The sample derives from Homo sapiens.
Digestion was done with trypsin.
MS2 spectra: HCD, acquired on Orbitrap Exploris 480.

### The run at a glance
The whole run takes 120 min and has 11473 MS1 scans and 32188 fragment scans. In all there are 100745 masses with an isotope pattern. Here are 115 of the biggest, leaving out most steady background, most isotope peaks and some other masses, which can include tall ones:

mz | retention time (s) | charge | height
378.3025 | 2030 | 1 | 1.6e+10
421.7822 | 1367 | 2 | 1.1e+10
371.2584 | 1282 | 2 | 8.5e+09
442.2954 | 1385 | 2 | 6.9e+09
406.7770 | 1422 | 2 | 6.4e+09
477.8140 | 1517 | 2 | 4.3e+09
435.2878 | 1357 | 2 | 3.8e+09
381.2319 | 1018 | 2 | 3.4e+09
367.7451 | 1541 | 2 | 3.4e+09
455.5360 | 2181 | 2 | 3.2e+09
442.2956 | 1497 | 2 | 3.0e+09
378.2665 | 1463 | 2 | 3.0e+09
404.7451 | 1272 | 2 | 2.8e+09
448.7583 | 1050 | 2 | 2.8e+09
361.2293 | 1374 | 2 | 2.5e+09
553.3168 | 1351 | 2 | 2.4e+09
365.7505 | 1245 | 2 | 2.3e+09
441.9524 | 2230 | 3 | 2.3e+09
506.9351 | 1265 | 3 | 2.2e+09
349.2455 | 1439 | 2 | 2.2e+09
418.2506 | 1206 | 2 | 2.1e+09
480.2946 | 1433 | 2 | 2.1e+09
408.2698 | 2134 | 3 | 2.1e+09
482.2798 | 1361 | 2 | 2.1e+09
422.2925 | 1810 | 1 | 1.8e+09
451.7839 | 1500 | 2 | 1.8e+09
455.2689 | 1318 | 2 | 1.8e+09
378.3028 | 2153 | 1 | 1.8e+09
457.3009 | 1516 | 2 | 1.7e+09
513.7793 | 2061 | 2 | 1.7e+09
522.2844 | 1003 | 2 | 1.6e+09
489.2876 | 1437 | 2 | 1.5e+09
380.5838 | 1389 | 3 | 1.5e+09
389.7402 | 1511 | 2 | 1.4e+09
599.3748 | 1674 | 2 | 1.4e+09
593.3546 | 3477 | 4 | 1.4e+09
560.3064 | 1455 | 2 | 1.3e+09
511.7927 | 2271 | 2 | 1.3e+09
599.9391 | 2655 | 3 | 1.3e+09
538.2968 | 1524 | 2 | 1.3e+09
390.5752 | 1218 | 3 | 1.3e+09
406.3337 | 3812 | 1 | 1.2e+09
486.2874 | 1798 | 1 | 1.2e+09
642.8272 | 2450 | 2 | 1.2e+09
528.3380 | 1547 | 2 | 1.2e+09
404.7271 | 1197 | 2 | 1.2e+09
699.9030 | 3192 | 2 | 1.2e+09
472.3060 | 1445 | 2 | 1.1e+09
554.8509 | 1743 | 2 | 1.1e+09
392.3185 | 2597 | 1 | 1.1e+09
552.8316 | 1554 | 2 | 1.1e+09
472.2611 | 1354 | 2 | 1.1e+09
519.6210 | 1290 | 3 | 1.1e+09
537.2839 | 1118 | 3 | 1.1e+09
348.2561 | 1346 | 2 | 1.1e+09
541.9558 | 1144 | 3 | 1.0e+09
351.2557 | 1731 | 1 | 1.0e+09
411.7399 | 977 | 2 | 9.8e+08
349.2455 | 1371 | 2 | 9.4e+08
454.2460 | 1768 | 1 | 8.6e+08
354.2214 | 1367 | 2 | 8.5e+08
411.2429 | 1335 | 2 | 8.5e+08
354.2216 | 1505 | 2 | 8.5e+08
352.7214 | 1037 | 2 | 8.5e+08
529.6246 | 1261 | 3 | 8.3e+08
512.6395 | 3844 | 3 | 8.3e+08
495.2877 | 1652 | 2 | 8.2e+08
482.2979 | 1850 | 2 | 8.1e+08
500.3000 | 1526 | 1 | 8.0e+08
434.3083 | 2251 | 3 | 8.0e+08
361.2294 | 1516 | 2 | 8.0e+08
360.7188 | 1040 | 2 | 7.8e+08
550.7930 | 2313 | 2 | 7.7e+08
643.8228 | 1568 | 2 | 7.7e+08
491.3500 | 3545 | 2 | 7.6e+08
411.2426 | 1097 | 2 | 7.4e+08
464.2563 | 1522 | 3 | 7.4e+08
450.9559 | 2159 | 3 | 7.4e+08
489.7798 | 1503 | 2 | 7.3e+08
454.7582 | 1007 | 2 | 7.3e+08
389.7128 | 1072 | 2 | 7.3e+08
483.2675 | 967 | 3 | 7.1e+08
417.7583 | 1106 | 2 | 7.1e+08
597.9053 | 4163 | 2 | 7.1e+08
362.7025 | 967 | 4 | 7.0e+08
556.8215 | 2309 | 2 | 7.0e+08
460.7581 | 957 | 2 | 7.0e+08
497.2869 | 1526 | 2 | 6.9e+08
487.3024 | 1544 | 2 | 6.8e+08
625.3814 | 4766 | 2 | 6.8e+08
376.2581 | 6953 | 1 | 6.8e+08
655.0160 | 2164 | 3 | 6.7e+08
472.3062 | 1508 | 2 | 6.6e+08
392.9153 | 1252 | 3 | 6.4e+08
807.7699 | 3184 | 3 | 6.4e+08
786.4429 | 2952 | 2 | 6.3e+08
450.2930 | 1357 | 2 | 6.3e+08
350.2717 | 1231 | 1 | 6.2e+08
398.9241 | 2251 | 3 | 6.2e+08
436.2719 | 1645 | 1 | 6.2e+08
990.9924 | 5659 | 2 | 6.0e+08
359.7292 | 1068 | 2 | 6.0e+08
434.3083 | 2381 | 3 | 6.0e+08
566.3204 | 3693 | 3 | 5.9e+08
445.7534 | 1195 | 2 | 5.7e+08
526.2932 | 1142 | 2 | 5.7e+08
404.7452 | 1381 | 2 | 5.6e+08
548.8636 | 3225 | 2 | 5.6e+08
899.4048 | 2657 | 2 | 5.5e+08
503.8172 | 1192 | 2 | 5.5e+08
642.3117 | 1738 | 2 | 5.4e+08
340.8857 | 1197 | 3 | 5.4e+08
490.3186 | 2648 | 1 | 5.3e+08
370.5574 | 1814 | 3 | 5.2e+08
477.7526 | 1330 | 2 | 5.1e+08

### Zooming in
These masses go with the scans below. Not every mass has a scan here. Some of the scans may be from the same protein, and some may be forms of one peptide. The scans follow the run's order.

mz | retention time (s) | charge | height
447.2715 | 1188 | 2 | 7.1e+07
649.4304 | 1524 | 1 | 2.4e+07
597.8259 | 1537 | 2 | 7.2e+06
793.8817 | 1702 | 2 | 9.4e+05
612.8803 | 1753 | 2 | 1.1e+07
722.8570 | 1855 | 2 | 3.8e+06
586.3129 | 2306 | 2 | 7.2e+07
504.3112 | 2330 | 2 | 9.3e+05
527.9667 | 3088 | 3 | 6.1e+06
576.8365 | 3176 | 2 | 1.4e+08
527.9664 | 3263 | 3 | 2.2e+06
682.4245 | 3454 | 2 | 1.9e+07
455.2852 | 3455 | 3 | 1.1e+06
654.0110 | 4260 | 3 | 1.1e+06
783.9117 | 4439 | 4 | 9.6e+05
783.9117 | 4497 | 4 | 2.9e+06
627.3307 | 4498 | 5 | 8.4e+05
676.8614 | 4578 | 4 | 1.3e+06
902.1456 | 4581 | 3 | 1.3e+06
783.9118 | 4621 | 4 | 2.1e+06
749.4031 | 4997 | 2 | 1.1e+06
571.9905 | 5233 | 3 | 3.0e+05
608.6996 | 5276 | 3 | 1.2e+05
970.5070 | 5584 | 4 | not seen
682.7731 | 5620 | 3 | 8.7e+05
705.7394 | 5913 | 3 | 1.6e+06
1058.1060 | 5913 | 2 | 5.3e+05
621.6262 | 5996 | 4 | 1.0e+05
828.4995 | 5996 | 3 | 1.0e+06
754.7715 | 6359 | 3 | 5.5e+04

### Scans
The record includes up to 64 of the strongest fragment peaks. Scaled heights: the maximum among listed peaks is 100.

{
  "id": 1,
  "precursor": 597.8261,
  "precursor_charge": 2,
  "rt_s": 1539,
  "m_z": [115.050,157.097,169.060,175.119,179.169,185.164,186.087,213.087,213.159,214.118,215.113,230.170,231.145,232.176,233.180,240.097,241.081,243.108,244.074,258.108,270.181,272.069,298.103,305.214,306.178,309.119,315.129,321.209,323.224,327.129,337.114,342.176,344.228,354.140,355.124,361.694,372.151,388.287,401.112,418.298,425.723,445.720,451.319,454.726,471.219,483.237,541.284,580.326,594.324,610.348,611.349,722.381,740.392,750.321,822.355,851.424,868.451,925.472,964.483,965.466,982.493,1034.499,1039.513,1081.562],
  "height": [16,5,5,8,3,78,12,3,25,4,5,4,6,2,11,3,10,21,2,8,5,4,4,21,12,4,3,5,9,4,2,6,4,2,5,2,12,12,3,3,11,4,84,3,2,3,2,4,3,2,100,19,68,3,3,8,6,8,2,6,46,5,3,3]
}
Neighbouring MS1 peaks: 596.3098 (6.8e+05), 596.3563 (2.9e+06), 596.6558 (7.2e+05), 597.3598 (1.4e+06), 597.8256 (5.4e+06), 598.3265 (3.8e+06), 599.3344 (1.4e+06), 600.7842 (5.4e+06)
Interpreted peaks: y1+ = 451.319 | y2+ = 611.349 | y3+ = 740.392 | y4+ = 868.451 | y5+ = 925.472 | y6+ = 982.493 | y7+ = 1081.562 | y7++ = 541.284 | b2+ = 213.159 | b3+ = 270.181 | y2-NH3+ = 594.324 | y3-H2O+ = 722.381 | y4-NH3+ = 851.424 | y4-H2O++ = 425.723 | y5-NH3++ = 454.726 | y6-H2O+ = 964.483 | y6-NH3+ = 965.466 | y6-NH3++ = 483.237 | a2+ = 185.164 | int. GG = 115.050 | int. VG = 157.097 | int. GQ = 186.087 | int. VGG = 214.118 | int. QE-H2O = 240.097 | int. GGQ = 243.108 | int. QE = 258.108 | int. GQE = 315.129 | int. VGGQ = 342.176 | int. GGQE = 372.151 | cleaved tag = 305.214
First choice: IVGGQEC(cam)K(tmtpro)
Reliability: 99%
Protein: Coagulation factor X (F10, P00742)

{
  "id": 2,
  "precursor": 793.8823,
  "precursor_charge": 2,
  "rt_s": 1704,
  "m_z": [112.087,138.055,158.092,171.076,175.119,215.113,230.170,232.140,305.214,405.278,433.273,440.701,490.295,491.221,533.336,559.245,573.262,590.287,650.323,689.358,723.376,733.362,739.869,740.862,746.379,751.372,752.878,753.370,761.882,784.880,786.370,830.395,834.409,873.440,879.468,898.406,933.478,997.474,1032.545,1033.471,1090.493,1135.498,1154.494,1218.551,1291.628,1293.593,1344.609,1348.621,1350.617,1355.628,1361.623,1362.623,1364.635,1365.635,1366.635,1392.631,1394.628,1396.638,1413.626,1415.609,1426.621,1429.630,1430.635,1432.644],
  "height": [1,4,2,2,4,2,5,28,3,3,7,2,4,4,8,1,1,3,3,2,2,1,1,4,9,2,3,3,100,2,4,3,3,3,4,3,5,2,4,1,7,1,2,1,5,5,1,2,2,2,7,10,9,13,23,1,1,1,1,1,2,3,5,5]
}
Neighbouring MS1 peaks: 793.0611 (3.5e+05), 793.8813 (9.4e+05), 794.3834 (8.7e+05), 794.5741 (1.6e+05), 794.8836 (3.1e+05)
Interpreted peaks: y1+ = 175.119 | y2+ = 232.140 | y5+ = 491.221 | y6+ = 590.287 | y7+ = 689.358 | y11+ = 1154.494 | b1+ = 433.273 | b2+ = 490.295 | b3+ = 650.323 | b4+ = 751.372 | b5+ = 898.406 | b6+ = 997.474 | b10+ = 1355.628 | y1-NH3+ = 158.092 | y2-NH3+ = 215.113 | y6-NH3+ = 573.262 | y9-CH4SO+ = 873.440 | y10-CH4SO+ = 1033.471 | y11-CH4SO+ = 1090.493 | b4-H2O+ = 733.362 | b5-CH4SO+ = 834.409 | b6-CH4SO+ = 933.478 | b7-CH4SO+ = 1032.545 | b10-CH4SO+ = 1291.628 | b11-H2O+ = 1394.628 | a1+ = 405.278 | a4+ = 723.376 | precursor-CH4SO++ = 761.882 | precursor-H2O++ = 784.880 | R-NH3 immonium = 112.087 | cleaved tag = 305.214
First choice: (tmtpro)-QGC(cam)TM(ox)VVGSDGR
Reliability: 99%
Protein: Phosphoglucomutase-like protein 5 (PGM5, Q15124)

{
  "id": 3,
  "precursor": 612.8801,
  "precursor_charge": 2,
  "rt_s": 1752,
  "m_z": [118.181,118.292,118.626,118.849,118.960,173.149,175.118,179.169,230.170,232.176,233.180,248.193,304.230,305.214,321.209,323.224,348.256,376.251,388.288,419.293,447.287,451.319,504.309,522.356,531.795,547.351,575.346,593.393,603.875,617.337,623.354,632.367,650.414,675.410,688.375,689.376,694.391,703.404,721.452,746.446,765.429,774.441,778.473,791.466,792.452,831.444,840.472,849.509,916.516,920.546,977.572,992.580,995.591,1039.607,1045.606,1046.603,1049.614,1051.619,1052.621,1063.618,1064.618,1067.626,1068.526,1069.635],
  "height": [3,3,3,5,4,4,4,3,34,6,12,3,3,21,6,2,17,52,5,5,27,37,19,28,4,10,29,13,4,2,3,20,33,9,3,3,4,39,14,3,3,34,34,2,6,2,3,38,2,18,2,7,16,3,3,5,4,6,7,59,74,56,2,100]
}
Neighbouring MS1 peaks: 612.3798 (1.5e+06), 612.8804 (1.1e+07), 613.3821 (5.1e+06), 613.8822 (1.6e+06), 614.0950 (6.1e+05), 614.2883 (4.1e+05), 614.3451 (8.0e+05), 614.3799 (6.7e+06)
Interpreted peaks: y1+ = 451.319 | y2+ = 522.356 | y3+ = 593.393 | y4+ = 650.414 | y5+ = 721.452 | y6+ = 778.473 | y7+ = 849.509 | b1+ = 376.251 | b2+ = 447.287 | b3+ = 504.309 | b4+ = 575.346 | b5+ = 632.367 | b6+ = 703.404 | b7+ = 774.441 | a1+ = 348.256 | a2+ = 419.293 | a4+ = 547.351 | a6+ = 675.410 | a7+ = 746.446 | precursor-H2O++ = 603.875 | cleaved tag = 305.214
First choice: (tmtpro)-AAGAGAAK(tmtpro)
Reliability: 99%
Protein: Histone H1.5 (H1-5, P16401)

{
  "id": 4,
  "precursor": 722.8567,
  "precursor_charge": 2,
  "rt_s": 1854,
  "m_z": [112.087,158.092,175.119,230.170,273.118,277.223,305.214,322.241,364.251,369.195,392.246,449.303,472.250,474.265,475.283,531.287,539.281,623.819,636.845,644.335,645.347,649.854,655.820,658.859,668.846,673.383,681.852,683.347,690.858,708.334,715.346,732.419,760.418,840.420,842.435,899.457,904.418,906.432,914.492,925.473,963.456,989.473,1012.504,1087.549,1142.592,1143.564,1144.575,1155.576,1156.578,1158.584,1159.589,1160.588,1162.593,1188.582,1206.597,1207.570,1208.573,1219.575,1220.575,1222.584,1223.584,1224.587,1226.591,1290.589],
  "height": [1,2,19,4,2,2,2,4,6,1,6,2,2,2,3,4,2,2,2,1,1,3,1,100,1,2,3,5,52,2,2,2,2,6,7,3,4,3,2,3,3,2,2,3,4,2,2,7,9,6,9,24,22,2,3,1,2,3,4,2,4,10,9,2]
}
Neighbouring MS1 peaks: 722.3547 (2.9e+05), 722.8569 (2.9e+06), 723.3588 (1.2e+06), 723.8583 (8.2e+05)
Interpreted peaks: y1+ = 175.119 | y4+ = 474.265 | y6+ = 708.334 | y8+ = 906.432 | b1+ = 392.246 | b2+ = 539.281 | b8+ = 1155.576 | y1-NH3+ = 158.092 | y2-NH3+ = 273.118 | y6-CH4SO+ = 644.335 | y8-CH4SO+ = 842.435 | y9-CH4SO+ = 989.473 | b2-CH4SO+ = 475.283 | b4-CH4SO+ = 673.383 | b5-CH4SO+ = 760.418 | b9-CH4SO+ = 1206.597 | a1+ = 364.251 | precursor-CH4SO++ = 690.858 | R-NH3 immonium = 112.087 | cleaved tag = 305.214 | b8+ 13C = 1156.578
First choice: (tmtpro)-SM(ox)PTSM(ox)ALDR
Reliability: 90%
Protein: Phosphoglucomutase-like protein 5 (PGM5, Q15124)

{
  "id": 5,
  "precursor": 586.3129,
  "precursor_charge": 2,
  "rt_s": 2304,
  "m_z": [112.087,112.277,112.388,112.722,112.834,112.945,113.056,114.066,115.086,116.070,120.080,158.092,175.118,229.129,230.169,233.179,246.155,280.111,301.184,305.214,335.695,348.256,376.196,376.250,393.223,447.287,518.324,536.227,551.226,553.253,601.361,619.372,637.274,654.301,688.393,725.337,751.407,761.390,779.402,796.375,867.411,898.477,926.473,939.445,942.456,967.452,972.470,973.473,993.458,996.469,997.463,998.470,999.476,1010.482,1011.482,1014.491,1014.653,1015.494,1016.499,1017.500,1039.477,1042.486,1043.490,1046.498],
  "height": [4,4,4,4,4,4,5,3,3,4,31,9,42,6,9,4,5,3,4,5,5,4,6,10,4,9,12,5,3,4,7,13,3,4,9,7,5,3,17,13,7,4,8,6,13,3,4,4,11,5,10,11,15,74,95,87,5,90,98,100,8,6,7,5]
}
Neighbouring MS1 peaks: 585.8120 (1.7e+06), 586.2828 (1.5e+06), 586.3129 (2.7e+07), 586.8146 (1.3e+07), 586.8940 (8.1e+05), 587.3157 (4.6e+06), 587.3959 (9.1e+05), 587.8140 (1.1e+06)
Interpreted peaks: y1+ = 175.118 | y2+ = 246.155 | y3+ = 393.223 | y4+ = 553.253 | y5+ = 654.301 | y6+ = 725.337 | y7+ = 796.375 | b1+ = 376.250 | b2+ = 447.287 | b3+ = 518.324 | b4+ = 619.372 | b5+ = 779.402 | b6+ = 926.473 | y1-NH3+ = 158.092 | y2-NH3+ = 229.129 | y3-NH3+ = 376.196 | y4-NH3+ = 536.227 | y5-NH3+ = 637.274 | b4-H2O+ = 601.361 | b5-H2O+ = 761.390 | a1+ = 348.256 | a5+ = 751.407 | a6+ = 898.477 | R-NH3 immonium = 112.087 | F immonium = 120.080 | cleaved tag = 305.214
First choice: (tmtpro)-AAATC(cam)FAR
Reliability: 99%
Protein: Phospholipase A2, membrane associated (PLA2G2A, P14555)

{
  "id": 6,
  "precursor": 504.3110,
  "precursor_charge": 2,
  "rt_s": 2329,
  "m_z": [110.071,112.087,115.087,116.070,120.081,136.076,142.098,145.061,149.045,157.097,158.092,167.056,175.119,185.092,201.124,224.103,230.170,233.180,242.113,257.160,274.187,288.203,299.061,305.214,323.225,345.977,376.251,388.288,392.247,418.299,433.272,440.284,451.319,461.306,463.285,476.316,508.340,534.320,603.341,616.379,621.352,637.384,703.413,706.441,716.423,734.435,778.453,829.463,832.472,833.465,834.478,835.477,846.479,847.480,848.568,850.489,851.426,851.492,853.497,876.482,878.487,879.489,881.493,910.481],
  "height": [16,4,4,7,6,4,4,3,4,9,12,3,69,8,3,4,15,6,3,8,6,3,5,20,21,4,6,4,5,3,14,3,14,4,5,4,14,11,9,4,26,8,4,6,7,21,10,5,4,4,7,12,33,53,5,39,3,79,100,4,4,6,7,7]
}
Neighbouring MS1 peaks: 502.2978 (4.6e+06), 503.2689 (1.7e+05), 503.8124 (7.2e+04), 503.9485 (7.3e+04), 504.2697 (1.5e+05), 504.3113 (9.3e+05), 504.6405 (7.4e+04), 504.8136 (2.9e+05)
Interpreted peaks: y1+ = 175.119 | y2+ = 274.187 | y6+ = 616.379 | b1+ = 392.247 | b2+ = 463.285 | b3+ = 534.320 | b4+ = 621.352 | b5+ = 734.435 | y1-NH3+ = 158.092 | y2-NH3+ = 257.160 | b4-H2O+ = 603.341 | b5-H2O+ = 716.423 | a5+ = 706.441 | R-NH3 immonium = 112.087 | cleaved tag = 305.214
First choice: (tmtpro)-SAASLVR
Reliability: 98%
Protein: Zinc finger protein 185 (ZNF185, O15231)

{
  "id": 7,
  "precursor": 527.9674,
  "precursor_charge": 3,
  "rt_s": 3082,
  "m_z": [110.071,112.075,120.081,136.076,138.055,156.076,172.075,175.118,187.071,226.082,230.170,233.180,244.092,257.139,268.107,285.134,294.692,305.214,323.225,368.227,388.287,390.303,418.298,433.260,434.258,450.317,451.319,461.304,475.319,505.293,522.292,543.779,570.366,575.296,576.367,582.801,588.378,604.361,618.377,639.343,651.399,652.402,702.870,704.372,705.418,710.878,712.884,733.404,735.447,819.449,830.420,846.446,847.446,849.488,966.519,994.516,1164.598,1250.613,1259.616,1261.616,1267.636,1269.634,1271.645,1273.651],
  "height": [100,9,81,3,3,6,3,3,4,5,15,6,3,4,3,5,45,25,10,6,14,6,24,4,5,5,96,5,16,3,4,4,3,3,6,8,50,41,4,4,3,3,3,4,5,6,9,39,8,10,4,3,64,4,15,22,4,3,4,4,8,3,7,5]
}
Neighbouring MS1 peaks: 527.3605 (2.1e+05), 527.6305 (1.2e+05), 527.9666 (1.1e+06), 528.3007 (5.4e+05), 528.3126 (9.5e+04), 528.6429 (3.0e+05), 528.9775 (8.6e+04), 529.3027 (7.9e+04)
Interpreted peaks: y1+ = 451.319 | y2+ = 588.378 | y2++ = 294.692 | y3+ = 735.447 | y3++ = 368.227 | y4+ = 849.488 | y7+ = 1164.598 | y7++ = 582.801 | b1+ = 418.298 | b2+ = 475.319 | b3+ = 604.361 | b4+ = 733.404 | b5+ = 847.446 | b6+ = 994.516 | y2-H2O+ = 570.366 | b5-NH3+ = 830.420 | a1+ = 390.303 | a3+ = 576.367 | a5+ = 819.449 | a6+ = 966.519 | precursor-NH3+++ = 522.292 | int. GE = 187.071 | int. Q(deam)N = 244.092 | int. FH-CO = 257.139 | int. FH = 285.134 | H immonium = 110.071 | F immonium = 120.081 | cleaved tag = 305.214
First choice: (tmtpro)-LGEQ(deam)NFHK(tmtpro)
Reliability: 99%
Protein: Collagen alpha-2(VI) chain (COL6A2, P12110)

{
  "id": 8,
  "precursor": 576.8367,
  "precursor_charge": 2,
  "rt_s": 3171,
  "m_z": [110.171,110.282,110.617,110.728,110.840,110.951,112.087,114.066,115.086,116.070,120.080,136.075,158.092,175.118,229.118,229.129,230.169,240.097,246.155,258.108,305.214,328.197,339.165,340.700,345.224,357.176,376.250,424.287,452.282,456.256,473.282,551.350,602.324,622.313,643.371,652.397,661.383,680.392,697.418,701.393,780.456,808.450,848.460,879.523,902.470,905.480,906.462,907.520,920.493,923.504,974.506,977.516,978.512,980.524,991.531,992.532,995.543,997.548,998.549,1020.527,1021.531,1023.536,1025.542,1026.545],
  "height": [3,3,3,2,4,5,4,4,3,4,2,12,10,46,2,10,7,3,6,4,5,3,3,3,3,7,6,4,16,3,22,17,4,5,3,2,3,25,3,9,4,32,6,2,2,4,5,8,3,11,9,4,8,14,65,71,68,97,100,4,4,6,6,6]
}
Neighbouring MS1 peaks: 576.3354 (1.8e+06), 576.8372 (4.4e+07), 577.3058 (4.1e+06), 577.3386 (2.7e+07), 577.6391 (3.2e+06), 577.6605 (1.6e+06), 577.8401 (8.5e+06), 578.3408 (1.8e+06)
Interpreted peaks: y1+ = 175.118 | y2+ = 246.155 | y3+ = 345.224 | y4+ = 473.282 | y5+ = 602.324 | y6+ = 701.393 | b1+ = 452.282 | b2+ = 551.350 | b3+ = 680.392 | b4+ = 808.450 | b5+ = 907.520 | y1-NH3+ = 158.092 | y2-NH3+ = 229.129 | y3-NH3+ = 328.197 | y4-NH3+ = 456.256 | a1+ = 424.287 | a3+ = 652.397 | a4+ = 780.456 | a5+ = 879.523 | int. VEQ-H2O = 339.165 | int. VEQ = 357.176 | R-NH3 immonium = 112.087 | F immonium = 120.080 | cleaved tag = 305.214
First choice: (tmtpro)-FVEQVAR
Reliability: 99%
Protein: Collagen alpha-2(VI) chain (COL6A2, P12110)

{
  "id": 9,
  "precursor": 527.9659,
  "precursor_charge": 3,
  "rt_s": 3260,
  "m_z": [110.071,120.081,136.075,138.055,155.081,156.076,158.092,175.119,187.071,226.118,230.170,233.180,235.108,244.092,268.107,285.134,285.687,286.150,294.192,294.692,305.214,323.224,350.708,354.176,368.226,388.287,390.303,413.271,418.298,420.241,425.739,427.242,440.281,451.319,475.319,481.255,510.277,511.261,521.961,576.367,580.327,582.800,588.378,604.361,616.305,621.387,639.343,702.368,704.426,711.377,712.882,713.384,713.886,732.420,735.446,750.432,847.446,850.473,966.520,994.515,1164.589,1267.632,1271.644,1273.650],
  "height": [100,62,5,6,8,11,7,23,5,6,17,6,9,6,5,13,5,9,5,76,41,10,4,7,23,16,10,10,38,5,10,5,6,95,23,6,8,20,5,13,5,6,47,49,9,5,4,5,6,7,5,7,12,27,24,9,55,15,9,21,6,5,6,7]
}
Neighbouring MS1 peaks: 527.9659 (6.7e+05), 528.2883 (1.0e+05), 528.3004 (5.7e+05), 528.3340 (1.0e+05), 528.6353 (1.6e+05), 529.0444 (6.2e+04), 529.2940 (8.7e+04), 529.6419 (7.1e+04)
The same precursor as scan 7, but 3 min later. A modification may sit on another residue here, which would move the fragments between the two sites. The peaks in common include that scan's b6+, y1+, y2+, y2++, y3+, y3++, y7+ and y7++.
Interpreted peaks: y1+ = 451.319 | y2+ = 588.378 | y2++ = 294.692 | y3+ = 735.446 | y3++ = 368.226 | y4+ = 850.473 | y4++ = 425.739 | y7+ = 1164.589 | y7++ = 582.800 | b1+ = 418.298 | b2+ = 475.319 | b3+ = 604.361 | b4+ = 732.420 | b5+ = 847.446 | b6+ = 994.515 | y5-NH3++ = 481.255 | a1+ = 390.303 | a3+ = 576.367 | a4+ = 704.426 | a6+ = 966.520 | precursor-H2O+++ = 521.961 | int. GE = 187.071 | int. QN(deam) = 244.092 | int. FH = 285.134 | H immonium = 110.071 | F immonium = 120.081 | cleaved tag = 305.214
First choice: (tmtpro)-LGEQN(deam)FHK(tmtpro)
Reliability: 99%
Protein: Collagen alpha-2(VI) chain (COL6A2, P12110)

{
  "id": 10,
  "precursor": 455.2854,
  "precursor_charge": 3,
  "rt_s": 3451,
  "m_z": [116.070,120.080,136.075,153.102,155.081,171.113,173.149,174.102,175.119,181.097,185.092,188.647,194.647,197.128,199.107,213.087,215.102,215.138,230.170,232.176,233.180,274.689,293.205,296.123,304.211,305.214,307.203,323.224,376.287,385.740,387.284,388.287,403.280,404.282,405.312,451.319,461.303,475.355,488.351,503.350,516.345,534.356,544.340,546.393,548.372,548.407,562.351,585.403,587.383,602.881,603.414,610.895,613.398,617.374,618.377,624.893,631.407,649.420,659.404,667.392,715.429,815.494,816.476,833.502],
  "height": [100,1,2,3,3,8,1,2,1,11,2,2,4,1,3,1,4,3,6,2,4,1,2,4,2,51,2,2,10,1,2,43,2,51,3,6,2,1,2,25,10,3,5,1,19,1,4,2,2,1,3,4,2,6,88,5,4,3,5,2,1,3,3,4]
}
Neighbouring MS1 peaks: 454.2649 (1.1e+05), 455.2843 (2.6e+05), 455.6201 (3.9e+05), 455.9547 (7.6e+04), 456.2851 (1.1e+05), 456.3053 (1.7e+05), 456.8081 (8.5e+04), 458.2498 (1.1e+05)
Interpreted peaks: y1+ = 116.070 | y2+ = 548.372 | y2++ = 274.689 | y3+ = 649.420 | b1+ = 404.282 | b2+ = 503.350 | b3+ = 618.377 | b4+ = 715.429 | b5+ = 816.476 | b6++ = 624.893 | y3-H2O+ = 631.407 | a1+ = 376.287 | a2+ = 475.355 | int. PT-CO = 171.113 | int. PT-H2O = 181.097 | int. DP-CO = 185.092 | int. PT = 199.107 | int. DP = 213.087 | int. VD = 215.102 | int. TK(tmtpro)-H2O = 516.345 | int. TK(tmtpro) = 534.356 | cleaved tag = 305.214
First choice: (tmtpro)-VVDPTK(tmtpro)P
Reliability: 98%
Protein: Kallistatin (SERPINA4, P29622)

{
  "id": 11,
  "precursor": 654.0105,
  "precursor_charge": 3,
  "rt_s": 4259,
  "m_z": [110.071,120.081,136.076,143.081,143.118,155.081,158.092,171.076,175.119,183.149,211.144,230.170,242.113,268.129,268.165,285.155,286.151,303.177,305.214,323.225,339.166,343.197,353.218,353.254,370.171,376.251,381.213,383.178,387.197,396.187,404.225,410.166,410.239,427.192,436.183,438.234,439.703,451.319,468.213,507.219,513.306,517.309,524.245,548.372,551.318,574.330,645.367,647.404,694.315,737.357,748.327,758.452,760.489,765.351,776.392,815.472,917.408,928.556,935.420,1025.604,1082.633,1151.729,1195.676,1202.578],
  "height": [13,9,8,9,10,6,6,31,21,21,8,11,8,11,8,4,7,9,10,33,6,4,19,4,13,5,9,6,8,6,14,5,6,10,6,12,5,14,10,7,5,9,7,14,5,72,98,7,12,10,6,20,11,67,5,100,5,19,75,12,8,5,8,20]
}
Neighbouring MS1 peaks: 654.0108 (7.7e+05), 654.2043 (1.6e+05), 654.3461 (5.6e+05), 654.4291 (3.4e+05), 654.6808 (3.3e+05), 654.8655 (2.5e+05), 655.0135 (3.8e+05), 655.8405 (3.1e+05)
Interpreted peaks: nothing assigned
First choice: unidentified

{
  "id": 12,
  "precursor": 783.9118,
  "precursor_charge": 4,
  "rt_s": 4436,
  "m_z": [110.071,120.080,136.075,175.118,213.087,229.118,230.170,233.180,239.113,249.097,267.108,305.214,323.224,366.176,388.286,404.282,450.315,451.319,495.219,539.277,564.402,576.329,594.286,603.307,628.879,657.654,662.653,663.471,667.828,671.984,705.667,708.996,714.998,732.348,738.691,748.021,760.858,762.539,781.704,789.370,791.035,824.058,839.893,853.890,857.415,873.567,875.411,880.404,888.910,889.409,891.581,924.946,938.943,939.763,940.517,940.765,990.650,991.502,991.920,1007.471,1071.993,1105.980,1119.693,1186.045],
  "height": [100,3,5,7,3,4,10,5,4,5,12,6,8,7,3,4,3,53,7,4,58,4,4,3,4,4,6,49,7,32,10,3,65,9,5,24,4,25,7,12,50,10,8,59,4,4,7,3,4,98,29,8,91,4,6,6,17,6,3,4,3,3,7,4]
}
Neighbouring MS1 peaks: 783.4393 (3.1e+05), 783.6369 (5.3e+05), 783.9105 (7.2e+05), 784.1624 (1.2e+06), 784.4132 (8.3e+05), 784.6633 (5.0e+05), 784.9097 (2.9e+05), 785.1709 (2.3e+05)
Interpreted peaks: y1+ = 451.319 | y2+ = 564.402 | y3+ = 663.471 | y4+ = 762.539 | y5+ = 891.581 | y6+ = 990.650 | y7+ = 1119.693 | y8++ = 628.879 | b1+ = 404.282 | b3+ = 576.329 | b7++ = 539.277 | b8++ = 603.307 | b9++ = 667.828 | b10++ = 732.348 | b11++ = 760.858 | b12++ = 789.370 | b13++ = 853.890 | b14++ = 889.409 | b15++ = 938.943 | b16++ = 1007.471 | b16+++ = 671.984 | b17++ = 1071.993 | b17+++ = 714.998 | b18+++ = 748.021 | b19++ = 1186.045 | b19+++ = 791.035 | b20+++ = 824.058 | y5-H2O+ = 873.567 | b14-H2O++ = 880.404 | int. EV = 229.118 | int. HE-CO = 239.113 | int. HE-H2O = 249.097 | int. HE = 267.108 | int. VHE = 366.176 | int. HEVE = 495.219 | H immonium = 110.071 | cleaved tag = 305.214
First choice: (tmtpro)-VGDRN(deam)TEQEEGGEAVHEVEVVIK(tmtpro)
Reliability: 85%
Protein: Coagulation factor X (F10, P00742)

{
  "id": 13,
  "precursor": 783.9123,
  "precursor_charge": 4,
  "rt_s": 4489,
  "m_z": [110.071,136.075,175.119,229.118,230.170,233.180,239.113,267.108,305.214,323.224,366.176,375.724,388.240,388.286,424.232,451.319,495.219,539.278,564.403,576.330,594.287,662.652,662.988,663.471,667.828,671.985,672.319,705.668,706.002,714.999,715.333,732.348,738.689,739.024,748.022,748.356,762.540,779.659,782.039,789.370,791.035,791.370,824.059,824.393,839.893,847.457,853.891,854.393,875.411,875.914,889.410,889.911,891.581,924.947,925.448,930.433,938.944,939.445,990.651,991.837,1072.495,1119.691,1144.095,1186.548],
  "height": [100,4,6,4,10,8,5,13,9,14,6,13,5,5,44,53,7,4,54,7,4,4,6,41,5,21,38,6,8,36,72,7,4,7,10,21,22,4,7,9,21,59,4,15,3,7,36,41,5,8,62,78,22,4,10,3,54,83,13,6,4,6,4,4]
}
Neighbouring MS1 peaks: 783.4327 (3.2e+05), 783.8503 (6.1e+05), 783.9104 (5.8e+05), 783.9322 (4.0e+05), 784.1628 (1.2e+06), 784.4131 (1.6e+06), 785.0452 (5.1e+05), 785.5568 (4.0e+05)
The same precursor as scan 12. Shared peaks include that scan's b20+++, y1+, y2+, y3+, y4+, y5+, y6+ and y7+.
Interpreted peaks: y1+ = 451.319 | y2+ = 564.403 | y3+ = 663.471 | y4+ = 762.540 | y5+ = 891.581 | y6+ = 990.651 | y7+ = 1119.691 | b3+ = 576.330 | b5+ = 847.457 | b5++ = 424.232 | b7++ = 539.278 | b9++ = 667.828 | b10++ = 732.348 | b12++ = 789.370 | b13++ = 853.891 | b14++ = 889.410 | b15++ = 938.944 | b16+++ = 671.985 | b17+++ = 714.999 | b18+++ = 748.022 | b19+++ = 791.035 | b20+++ = 824.059 | b15-NH3++ = 930.433 | precursor-NH3++++ = 779.659 | int. EV = 229.118 | int. HE-CO = 239.113 | int. HE = 267.108 | int. VHE = 366.176 | int. HEVE = 495.219 | H immonium = 110.071 | cleaved tag = 305.214 | b16+++ 13C = 672.319 | b17+++ 13C = 715.333 | b18+++ 13C = 748.356 | b19+++ 13C = 791.370 | b13++ 13C = 854.393 | b14++ 13C = 889.911 | b15++ 13C = 939.445
First choice: (tmtpro)-VGDRN(deam)TEQEEGGEAVHEVEVVIK(tmtpro)
Reliability: 99%
Protein: Coagulation factor X (F10, P00742)

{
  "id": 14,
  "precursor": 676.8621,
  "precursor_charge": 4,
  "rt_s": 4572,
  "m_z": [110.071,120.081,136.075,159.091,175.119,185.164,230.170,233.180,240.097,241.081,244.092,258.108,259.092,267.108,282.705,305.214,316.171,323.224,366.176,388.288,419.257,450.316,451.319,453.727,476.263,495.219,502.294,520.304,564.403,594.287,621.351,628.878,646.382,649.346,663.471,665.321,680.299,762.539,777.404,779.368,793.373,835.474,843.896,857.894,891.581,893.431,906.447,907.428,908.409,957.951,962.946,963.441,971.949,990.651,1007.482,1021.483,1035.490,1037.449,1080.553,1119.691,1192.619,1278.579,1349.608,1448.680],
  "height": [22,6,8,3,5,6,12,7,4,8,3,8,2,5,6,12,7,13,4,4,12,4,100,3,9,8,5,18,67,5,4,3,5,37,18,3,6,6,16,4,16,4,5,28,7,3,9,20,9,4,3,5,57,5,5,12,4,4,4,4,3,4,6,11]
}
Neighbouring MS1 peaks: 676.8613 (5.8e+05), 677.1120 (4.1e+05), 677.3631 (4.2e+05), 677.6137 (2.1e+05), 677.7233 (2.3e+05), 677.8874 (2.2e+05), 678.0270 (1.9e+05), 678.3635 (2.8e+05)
Relative to scan 12, the neutral mass is about 428.20 Da lighter. The peaks in common include that scan's y1+, y2+, y3+, y4+, y5+, y6+, y7+ and y8++. Shifted by that mass, divided by the ion's charge: scan 12's b16++ to 793.373 (b12++ here), b17++ to 857.894 (b13++ here), b19++ to 971.949 (b15++ here).
Interpreted peaks: y1+ = 451.319 | y2+ = 564.403 | y2++ = 282.705 | y3+ = 663.471 | y4+ = 762.539 | y5+ = 891.581 | y6+ = 990.651 | y7+ = 1119.691 | y8++ = 628.878 | y13++ = 835.474 | b1+ = 419.257 | b2+ = 520.304 | b3+ = 649.346 | b4+ = 777.404 | b5+ = 906.447 | b6+ = 1035.490 | b9+ = 1278.579 | b10+ = 1349.608 | b11+ = 1448.680 | b12++ = 793.373 | b13++ = 857.894 | b14++ = 907.428 | b15++ = 971.949 | b16++ = 1021.483 | b2-H2O+ = 502.294 | b15-H2O++ = 962.946 | b15-NH3++ = 963.441 | a3+ = 621.351 | int. EQ-H2O = 240.097 | int. EE-H2O = 241.081 | int. EGG = 244.092 | int. EQ = 258.108 | int. EE = 259.092 | int. HE = 267.108 | int. VHE = 366.176 | int. HEVE = 495.219 | H immonium = 110.071 | cleaved tag = 305.214
First choice: (tmtpro)-NTEQEEGGEAVHEVEVVIK(tmtpro)
Reliability: 99%
Protein: Coagulation factor X (F10, P00742)

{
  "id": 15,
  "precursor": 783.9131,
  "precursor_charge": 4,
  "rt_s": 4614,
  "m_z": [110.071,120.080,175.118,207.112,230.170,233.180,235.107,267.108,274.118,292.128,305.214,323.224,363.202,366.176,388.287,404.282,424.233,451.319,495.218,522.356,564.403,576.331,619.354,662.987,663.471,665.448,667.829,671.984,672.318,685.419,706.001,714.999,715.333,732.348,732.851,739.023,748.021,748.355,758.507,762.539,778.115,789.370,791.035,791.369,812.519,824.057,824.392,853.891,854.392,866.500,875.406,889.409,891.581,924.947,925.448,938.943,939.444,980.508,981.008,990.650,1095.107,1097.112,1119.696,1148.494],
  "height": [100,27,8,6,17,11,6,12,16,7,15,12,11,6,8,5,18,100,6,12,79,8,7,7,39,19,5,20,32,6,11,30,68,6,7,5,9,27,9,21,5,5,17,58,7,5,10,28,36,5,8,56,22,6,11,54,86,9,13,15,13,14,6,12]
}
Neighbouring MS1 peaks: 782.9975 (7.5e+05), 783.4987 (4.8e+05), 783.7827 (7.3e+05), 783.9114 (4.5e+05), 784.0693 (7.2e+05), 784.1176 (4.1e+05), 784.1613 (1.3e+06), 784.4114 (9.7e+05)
The same precursor as scan 13, but 2 min later. Shared peaks include scan 13's b20+++, y1+, y2+, y3+, y4+, y5+, y6+ and y7+.
Interpreted peaks: y1+ = 451.319 | y2+ = 564.403 | y3+ = 663.471 | y4+ = 762.539 | y5+ = 891.581 | y6+ = 990.650 | y7+ = 1119.696 | b1+ = 404.282 | b3+ = 576.331 | b5++ = 424.233 | b9++ = 667.829 | b10++ = 732.348 | b12++ = 789.370 | b13++ = 853.891 | b14++ = 889.409 | b15++ = 938.943 | b16+++ = 671.984 | b17+++ = 714.999 | b18+++ = 748.021 | b19+++ = 791.035 | b20+++ = 824.057 | int. HE = 267.108 | int. VHE = 366.176 | int. HEVE = 495.218 | H immonium = 110.071 | cleaved tag = 305.214 | b16+++ 13C = 672.318 | b17+++ 13C = 715.333 | b10++ 13C = 732.851 | b20+++ 13C = 824.392 | b13++ 13C = 854.392 | b15++ 13C = 939.444
First choice: (tmtpro)-VGDRN(deam)TEQEEGGEAVHEVEVVIK(tmtpro)
Reliability: 95%
Protein: Coagulation factor X (F10, P00742)

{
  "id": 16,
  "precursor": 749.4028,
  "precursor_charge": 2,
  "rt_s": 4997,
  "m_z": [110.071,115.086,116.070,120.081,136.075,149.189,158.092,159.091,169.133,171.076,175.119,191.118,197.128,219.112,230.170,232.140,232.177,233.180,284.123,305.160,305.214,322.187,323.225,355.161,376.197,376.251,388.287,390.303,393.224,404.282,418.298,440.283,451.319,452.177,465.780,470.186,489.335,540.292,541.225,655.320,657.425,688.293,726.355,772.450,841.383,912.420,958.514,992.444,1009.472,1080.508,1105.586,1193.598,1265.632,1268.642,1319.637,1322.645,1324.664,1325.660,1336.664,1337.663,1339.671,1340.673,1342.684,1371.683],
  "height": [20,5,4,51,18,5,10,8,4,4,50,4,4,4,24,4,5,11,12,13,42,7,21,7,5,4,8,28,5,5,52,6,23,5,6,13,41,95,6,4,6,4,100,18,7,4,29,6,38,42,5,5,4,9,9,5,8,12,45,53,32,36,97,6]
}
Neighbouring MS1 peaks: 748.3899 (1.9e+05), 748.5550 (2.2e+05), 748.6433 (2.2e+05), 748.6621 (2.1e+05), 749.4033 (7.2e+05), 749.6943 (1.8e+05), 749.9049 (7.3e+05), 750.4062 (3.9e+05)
Interpreted peaks: y1+ = 175.119 | y2+ = 322.187 | y3+ = 393.224 | y4+ = 540.292 | y5+ = 655.320 | y6+ = 726.355 | y7+ = 841.383 | y8+ = 912.420 | y9+ = 1009.472 | y10+ = 1080.508 | b1+ = 418.298 | b2+ = 489.335 | b4+ = 657.425 | b5+ = 772.450 | b7+ = 958.514 | b8+ = 1105.586 | y1-NH3+ = 158.092 | y2-NH3+ = 305.160 | y3-NH3+ = 376.197 | y9-NH3+ = 992.444 | a1+ = 390.303 | int. FA-CO = 191.118 | int. FA = 219.112 | int. PAN(deam) = 284.123 | int. APAN(deam) = 355.161 | int. PAN(deam)AD = 470.186 | F immonium = 120.081 | cleaved tag = 305.214
First choice: (tmtpro)-IAPAN(deam)ADFAFR
Reliability: 99%
Protein: Kallistatin (SERPINA4, P29622)

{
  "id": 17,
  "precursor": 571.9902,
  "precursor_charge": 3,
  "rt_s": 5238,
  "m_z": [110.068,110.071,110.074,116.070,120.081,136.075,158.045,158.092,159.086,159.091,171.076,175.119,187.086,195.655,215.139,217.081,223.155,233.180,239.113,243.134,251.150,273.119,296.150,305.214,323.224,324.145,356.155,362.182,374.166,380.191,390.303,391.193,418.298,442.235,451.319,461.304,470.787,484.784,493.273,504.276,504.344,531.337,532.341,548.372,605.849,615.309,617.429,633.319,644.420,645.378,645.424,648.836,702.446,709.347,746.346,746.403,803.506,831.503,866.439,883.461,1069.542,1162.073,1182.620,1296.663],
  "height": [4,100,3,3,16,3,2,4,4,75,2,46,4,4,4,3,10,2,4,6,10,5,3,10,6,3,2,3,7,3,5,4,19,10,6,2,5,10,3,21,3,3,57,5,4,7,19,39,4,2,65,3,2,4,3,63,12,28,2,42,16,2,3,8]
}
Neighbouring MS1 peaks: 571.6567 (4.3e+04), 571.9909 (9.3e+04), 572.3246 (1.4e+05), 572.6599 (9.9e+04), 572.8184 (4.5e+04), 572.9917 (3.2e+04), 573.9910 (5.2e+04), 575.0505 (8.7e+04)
Interpreted peaks: y1+ = 175.119 | y3+ = 391.193 | y4+ = 504.276 | y5+ = 633.319 | y6+ = 746.403 | y7+ = 883.461 | y7++ = 442.235 | y8+ = 1069.542 | y9+ = 1182.620 | y10+ = 1296.663 | y10++ = 648.836 | b1+ = 418.298 | b2+ = 532.341 | b3+ = 645.424 | b4+ = 831.503 | b5++ = 484.784 | b7++ = 605.849 | y1-NH3+ = 158.092 | y2-NH3+ = 273.119 | y3-NH3+ = 374.166 | y5-H2O+ = 615.309 | y7-NH3+ = 866.439 | a1+ = 390.303 | a2+ = 504.344 | a3+ = 617.429 | a4+ = 803.506 | int. IT = 215.139 | int. TD = 217.081 | int. HL-CO = 223.155 | int. LE = 243.134 | int. HL = 251.150 | int. WH-CO = 296.150 | int. WH = 324.145 | int. HLE-H2O = 362.182 | int. HLE = 380.191 | int. HLEI = 493.273 | H immonium = 110.071 | W immonium = 159.091 | cleaved tag = 305.214
First choice: (tmtpro)-INLWHLEITDR
Reliability: 99%
Protein: Serine/threonine-protein phosphatase 2A 55 kDa regulatory subunit B alpha isoform (PPP2R2A, P63151) (or a close relative)

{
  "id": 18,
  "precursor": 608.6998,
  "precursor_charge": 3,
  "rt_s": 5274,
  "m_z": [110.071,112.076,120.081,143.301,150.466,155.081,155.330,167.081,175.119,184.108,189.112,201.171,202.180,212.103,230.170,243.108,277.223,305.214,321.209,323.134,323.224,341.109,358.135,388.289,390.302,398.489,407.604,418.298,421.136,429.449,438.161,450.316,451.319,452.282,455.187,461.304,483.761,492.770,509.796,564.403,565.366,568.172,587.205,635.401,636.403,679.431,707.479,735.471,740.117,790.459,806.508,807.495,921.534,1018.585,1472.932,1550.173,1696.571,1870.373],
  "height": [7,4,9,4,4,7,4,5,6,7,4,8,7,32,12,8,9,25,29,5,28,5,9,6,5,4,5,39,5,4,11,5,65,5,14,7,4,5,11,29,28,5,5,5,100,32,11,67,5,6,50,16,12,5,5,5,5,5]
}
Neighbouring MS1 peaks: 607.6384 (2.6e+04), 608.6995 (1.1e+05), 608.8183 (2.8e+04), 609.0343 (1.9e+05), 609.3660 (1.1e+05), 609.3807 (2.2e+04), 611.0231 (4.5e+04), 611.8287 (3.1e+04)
Interpreted peaks: y1+ = 451.319 | y2+ = 564.403 | y3+ = 679.431 | y4+ = 807.495 | y5+ = 921.534 | y6+ = 1018.585 | y6++ = 509.796 | b1+ = 418.298 | b2+ = 565.366 | b3+ = 636.403 | b4+ = 735.471 | b5+ = 806.508 | y4-NH3+ = 790.459 | a1+ = 390.302 | a4+ = 707.479 | int. PN-CO = 184.108 | int. PN = 212.103 | int. NQ = 243.108 | int. NQN(deam) = 358.135 | int. PNQN(deam) = 455.187 | F immonium = 120.081 | cleaved tag = 305.214
First choice: (tmtpro)-LFAVAPNQN(deam)LK(tmtpro)
Reliability: 99%
Protein: Collagen alpha-2(VI) chain (COL6A2, P12110)

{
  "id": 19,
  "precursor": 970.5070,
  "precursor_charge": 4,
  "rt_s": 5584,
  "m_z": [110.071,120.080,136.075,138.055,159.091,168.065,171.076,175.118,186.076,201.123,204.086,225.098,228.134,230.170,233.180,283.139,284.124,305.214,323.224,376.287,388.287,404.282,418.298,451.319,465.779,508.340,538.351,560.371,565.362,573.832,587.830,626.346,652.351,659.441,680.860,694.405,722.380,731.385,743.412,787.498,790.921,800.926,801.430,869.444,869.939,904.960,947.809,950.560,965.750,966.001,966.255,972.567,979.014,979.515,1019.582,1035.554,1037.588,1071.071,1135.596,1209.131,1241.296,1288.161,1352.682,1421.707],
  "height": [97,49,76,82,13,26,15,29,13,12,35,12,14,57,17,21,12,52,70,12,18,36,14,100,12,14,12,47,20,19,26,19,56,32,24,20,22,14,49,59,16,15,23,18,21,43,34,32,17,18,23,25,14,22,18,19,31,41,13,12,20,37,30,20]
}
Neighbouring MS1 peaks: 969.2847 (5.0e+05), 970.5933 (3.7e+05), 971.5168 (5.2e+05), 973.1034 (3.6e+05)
Interpreted peaks: y1+ = 451.319 | y6+ = 972.567 | y10++ = 743.412 | y11++ = 800.926 | y14++ = 979.014 | y15++ = 1035.554 | y16++ = 1071.071 | y17++ = 1135.596 | y18++ = 1209.131 | y20++ = 1288.161 | y21++ = 1352.682 | y22+++ = 947.809 | b1+ = 404.282 | b3+ = 560.371 | b4+ = 659.441 | b5+ = 787.498 | b6+ = 950.560 | b7+ = 1037.588 | b8++ = 587.830 | b9++ = 652.351 | b10++ = 680.860 | b11++ = 731.385 | b13++ = 869.444 | b14++ = 904.960 | b7-H2O+ = 1019.582 | b11-H2O++ = 722.380 | a1+ = 376.287 | precursor-H2O++++ = 965.750 | precursor-NH3++++ = 966.001 | int. SL = 201.123 | int. SH = 225.098 | int. VQ = 228.134 | H immonium = 110.071 | F immonium = 120.080 | Y immonium = 136.075 | cleaved tag = 305.214 | y11++ 13C = 801.430 | b13++ 13C = 869.939 | precursor-NH3++++ 13C = 966.255 | y14++ 13C = 979.515
First choice: (tmtpro)-VGVVQYSHEGTFEAIQLDDERIDSLSSFK(tmtpro) as its M+1 isotope
Reliability: 99%
Protein: Collagen alpha-2(VI) chain (COL6A2, P12110)

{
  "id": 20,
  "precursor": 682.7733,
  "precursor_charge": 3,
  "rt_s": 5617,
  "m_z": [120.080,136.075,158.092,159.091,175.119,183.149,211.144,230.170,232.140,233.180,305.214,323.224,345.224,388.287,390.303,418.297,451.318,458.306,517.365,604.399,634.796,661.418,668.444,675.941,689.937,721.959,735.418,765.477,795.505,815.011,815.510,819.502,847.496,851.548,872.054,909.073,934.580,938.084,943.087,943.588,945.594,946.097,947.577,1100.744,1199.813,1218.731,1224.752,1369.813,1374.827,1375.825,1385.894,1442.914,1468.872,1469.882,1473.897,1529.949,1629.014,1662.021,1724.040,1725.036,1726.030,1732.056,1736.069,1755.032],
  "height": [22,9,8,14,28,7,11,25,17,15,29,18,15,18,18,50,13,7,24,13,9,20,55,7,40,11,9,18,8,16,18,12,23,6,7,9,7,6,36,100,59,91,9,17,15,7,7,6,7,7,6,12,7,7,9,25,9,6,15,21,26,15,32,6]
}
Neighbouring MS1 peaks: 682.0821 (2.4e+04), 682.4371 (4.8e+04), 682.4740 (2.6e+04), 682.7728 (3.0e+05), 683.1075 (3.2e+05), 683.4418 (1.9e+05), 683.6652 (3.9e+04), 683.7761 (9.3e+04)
Interpreted peaks: y1+ = 175.119 | y2+ = 232.140 | y3+ = 345.224 | y4+ = 458.306 | y6+ = 668.444 | y7+ = 1100.744 | y8+ = 1199.813 | y9+ = 1385.894 | y10+ = 1442.914 | y10++ = 721.959 | y11+ = 1529.949 | y11++ = 765.477 | y12+ = 1629.014 | y12++ = 815.011 | b1+ = 418.297 | b2+ = 517.365 | b3+ = 604.399 | b4+ = 661.418 | b5+ = 847.496 | b7++ = 689.937 | b10++ = 851.548 | y1-NH3+ = 158.092 | a1+ = 390.303 | a5+ = 819.502 | int. WVK(tmtpro)P = 815.510 | W immonium = 159.091 | cleaved tag = 305.214
First choice: (tmtpro)-LVSGWVK(tmtpro)PIIIGR
Reliability: 99%
Protein: Isocitrate dehydrogenase [NADP] cytoplasmic (IDH1, O75874)

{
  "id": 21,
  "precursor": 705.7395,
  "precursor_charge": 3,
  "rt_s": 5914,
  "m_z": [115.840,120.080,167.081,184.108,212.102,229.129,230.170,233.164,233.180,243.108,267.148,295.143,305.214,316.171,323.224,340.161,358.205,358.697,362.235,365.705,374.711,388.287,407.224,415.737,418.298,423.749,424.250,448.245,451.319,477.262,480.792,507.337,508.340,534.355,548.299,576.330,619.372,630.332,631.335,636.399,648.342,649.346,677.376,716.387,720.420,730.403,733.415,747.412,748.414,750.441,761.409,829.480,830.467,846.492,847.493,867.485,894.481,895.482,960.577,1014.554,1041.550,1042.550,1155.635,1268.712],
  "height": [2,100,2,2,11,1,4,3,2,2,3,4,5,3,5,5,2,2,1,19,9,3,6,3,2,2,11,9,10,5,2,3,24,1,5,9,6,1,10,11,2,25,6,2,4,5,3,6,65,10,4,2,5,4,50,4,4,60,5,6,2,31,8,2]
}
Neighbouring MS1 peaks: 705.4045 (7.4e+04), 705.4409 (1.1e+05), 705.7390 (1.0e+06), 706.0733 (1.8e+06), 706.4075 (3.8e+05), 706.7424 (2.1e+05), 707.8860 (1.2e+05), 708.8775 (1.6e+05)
Interpreted peaks: y1+ = 451.319 | y2+ = 508.340 | y3+ = 636.399 | y4+ = 750.441 | y5+ = 847.493 | y5++ = 424.250 | y6+ = 960.577 | y6++ = 480.792 | b1+ = 362.235 | b2+ = 477.262 | b3+ = 548.299 | b4+ = 649.346 | b5+ = 748.414 | b6+ = 895.482 | b7+ = 1042.550 | b8+ = 1155.635 | b9+ = 1268.712 | y3-NH3+ = 619.372 | y4-NH3+ = 733.415 | y5-NH3+ = 830.467 | y5-NH3++ = 415.737 | b4-H2O+ = 631.335 | b5-H2O+ = 730.403 | a5+ = 720.420 | a6+ = 867.485 | a7+ = 1014.554 | int. PN-CO = 184.108 | int. PN = 212.102 | int. NQ = 243.108 | int. FF-CO = 267.148 | int. FF = 295.143 | int. PNQ = 340.161 | F immonium = 120.080 | cleaved tag = 305.214
First choice: (tmtpro)-GDATVFFILPNQGK(tmtpro)
Reliability: 99%
Protein: Kallistatin (SERPINA4, P29622)

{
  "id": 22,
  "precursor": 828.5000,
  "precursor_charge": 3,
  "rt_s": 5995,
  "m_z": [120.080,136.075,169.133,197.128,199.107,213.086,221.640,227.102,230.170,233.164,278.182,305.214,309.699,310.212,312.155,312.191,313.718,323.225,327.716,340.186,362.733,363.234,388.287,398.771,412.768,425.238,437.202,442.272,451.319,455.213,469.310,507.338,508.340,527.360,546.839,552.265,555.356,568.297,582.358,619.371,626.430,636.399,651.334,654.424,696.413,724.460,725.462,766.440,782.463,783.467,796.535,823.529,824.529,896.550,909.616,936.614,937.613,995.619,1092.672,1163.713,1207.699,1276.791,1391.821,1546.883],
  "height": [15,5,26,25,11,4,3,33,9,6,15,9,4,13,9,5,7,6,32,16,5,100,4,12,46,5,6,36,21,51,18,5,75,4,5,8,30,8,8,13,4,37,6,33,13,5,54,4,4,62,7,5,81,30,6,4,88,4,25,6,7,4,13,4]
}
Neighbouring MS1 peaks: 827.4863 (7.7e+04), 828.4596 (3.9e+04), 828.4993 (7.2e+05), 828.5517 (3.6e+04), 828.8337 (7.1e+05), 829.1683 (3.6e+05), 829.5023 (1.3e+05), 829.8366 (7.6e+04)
Interpreted peaks: y1+ = 451.319 | y2+ = 508.340 | y3+ = 636.399 | y4+ = 783.467 | y5+ = 896.550 | y6+ = 995.619 | y7+ = 1092.672 | y7++ = 546.839 | y8+ = 1207.699 | y11+ = 1546.883 | b1+ = 442.272 | b1++ = 221.640 | b2+ = 555.356 | b2++ = 278.182 | b3+ = 654.424 | b3++ = 327.716 | b4+ = 725.462 | b4++ = 363.234 | b5+ = 824.529 | b5++ = 412.768 | b6+ = 937.613 | b6++ = 469.310 | b8+ = 1163.713 | b8++ = 582.358 | b9+ = 1276.791 | b10+ = 1391.821 | b10++ = 696.413 | y3-NH3+ = 619.371 | y4-NH3+ = 766.440 | a2+ = 527.360 | a3+ = 626.430 | a5+ = 796.535 | a6+ = 909.616 | int. PV-CO = 169.133 | int. PV = 197.128 | int. PE-CO = 199.107 | int. DP = 213.086 | int. PE = 227.102 | int. VLP = 310.212 | int. DPV = 312.155 | int. LPE = 340.186 | int. IDPV = 425.238 | int. PEID = 455.213 | int. PEIDP = 552.265 | int. PEIDPV = 651.334 | F immonium = 120.080 | cleaved tag = 305.214
First choice: (tmtpro)-HIVAVLPEIDPVLFQGK(tmtpro)
Reliability: 99%
Protein: N-acetyl-D-glucosamine kinase (NAGK, Q9UJ70)

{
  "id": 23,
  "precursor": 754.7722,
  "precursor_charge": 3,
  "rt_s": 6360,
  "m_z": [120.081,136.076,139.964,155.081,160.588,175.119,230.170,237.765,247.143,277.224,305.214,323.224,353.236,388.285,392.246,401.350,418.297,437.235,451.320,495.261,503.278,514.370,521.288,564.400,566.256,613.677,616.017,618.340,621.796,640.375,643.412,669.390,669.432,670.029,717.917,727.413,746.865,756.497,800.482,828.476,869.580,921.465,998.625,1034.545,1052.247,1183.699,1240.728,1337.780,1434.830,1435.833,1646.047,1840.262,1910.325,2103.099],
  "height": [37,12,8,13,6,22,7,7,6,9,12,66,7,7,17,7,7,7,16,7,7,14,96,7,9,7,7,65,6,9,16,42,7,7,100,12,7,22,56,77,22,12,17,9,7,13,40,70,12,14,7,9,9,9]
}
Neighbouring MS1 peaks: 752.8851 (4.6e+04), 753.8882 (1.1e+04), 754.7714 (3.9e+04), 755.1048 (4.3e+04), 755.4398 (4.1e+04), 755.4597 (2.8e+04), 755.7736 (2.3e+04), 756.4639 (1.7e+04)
Interpreted peaks: y1+ = 175.119 | y4+ = 514.370 | y5+ = 643.412 | y6+ = 756.497 | y7+ = 869.580 | y8+ = 998.625 | y10+ = 1183.699 | y11+ = 1240.728 | y12+ = 1337.780 | y12++ = 669.390 | y13+ = 1434.830 | y13++ = 717.917 | b1+ = 392.246 | b2+ = 521.288 | b3+ = 618.340 | b5+ = 828.476 | b2-H2O+ = 503.278 | a5+ = 800.482 | int. PG = 155.081 | int. EPPL = 437.235 | int. PPGGQE = 566.256 | cleaved tag = 305.214 | y13+ 13C = 1435.833
First choice: (tmtpro)-SEPPLPPGGQELLELLLR
Reliability: 99%
Protein: G-protein-signaling modulator 3 (GPSM3, Q9Y4H4)

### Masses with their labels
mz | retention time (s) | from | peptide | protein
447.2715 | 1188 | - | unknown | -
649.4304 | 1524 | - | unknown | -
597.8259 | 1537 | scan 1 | IVGGQEC(cam)K(tmtpro) | F10
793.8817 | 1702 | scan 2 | (tmtpro)-QGC(cam)TM(ox)VVGSDGR | PGM5
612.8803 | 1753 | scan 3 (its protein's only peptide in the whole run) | (tmtpro)-AAGAGAAK(tmtpro) | H1-5 (rests on one peptide)
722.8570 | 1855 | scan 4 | (tmtpro)-SM(ox)PTSM(ox)ALDR | PGM5
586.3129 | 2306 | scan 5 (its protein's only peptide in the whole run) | (tmtpro)-AAATC(cam)FAR | PLA2G2A (rests on one peptide)
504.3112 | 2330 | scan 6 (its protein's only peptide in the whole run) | (tmtpro)-SAASLVR | ZNF185 (rests on one peptide)
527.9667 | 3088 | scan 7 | (tmtpro)-LGEQ(deam)NFHK(tmtpro) | COL6A2
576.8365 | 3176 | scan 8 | (tmtpro)-FVEQVAR | COL6A2
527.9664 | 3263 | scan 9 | (tmtpro)-LGEQN(deam)FHK(tmtpro) | COL6A2
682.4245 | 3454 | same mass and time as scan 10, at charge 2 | (tmtpro)-VVDPTK(tmtpro)P | SERPINA4
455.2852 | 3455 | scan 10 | (tmtpro)-VVDPTK(tmtpro)P | SERPINA4
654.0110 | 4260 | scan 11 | unknown | -
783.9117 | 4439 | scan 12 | (tmtpro)-VGDRN(deam)TEQEEGGEAVHEVEVVIK(tmtpro) | F10
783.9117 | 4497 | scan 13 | (tmtpro)-VGDRN(deam)TEQEEGGEAVHEVEVVIK(tmtpro) | F10
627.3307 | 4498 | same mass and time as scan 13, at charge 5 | (tmtpro)-VGDRN(deam)TEQEEGGEAVHEVEVVIK(tmtpro) | F10
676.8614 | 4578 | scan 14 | (tmtpro)-NTEQEEGGEAVHEVEVVIK(tmtpro) | F10
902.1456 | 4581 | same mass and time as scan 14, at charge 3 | (tmtpro)-NTEQEEGGEAVHEVEVVIK(tmtpro) | F10
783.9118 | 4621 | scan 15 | (tmtpro)-VGDRN(deam)TEQEEGGEAVHEVEVVIK(tmtpro) | F10
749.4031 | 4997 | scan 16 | (tmtpro)-IAPAN(deam)ADFAFR | SERPINA4
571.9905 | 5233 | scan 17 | (tmtpro)-INLWHLEITDR | PPP2R2A (or a close relative)
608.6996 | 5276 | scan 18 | (tmtpro)-LFAVAPNQN(deam)LK(tmtpro) | COL6A2
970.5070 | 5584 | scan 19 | (tmtpro)-VGVVQYSHEGTFEAIQLDDERIDSLSSFK(tmtpro) as its M+1 isotope | COL6A2
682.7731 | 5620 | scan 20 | (tmtpro)-LVSGWVK(tmtpro)PIIIGR | IDH1
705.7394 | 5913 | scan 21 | (tmtpro)-GDATVFFILPNQGK(tmtpro) | SERPINA4
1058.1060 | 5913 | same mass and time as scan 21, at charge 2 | (tmtpro)-GDATVFFILPNQGK(tmtpro) | SERPINA4
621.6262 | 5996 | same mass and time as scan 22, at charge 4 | (tmtpro)-HIVAVLPEIDPVLFQGK(tmtpro) | NAGK
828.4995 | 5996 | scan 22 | (tmtpro)-HIVAVLPEIDPVLFQGK(tmtpro) | NAGK
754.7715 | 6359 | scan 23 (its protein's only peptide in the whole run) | (tmtpro)-SEPPLPPGGQELLELLLR | GPSM3 (rests on one peptide)

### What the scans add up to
- Scans 1, 12, 13, 14 and 15: 3 peptides of Coagulation factor X (F10, P00742). These scans cover residues 235-242 and 288-310 of its 488 residues.
- Scans 2 and 4: 2 peptides of Phosphoglucomutase-like protein 5 (PGM5, Q15124). These scans cover residues 58-69 and 339-348 of its 567 residues.
- Scans 7, 8, 9, 18 and 19: 4 peptides of Collagen alpha-2(VI) chain (COL6A2, P12110). These scans cover residues 187-197, 660-688, 844-851 and 855-861 of its 1019 residues.
- Scans 10, 16 and 21: 3 peptides of Kallistatin (SERPINA4, P29622). These scans cover residues 51-61, 272-285 and 421-427 of its 427 residues.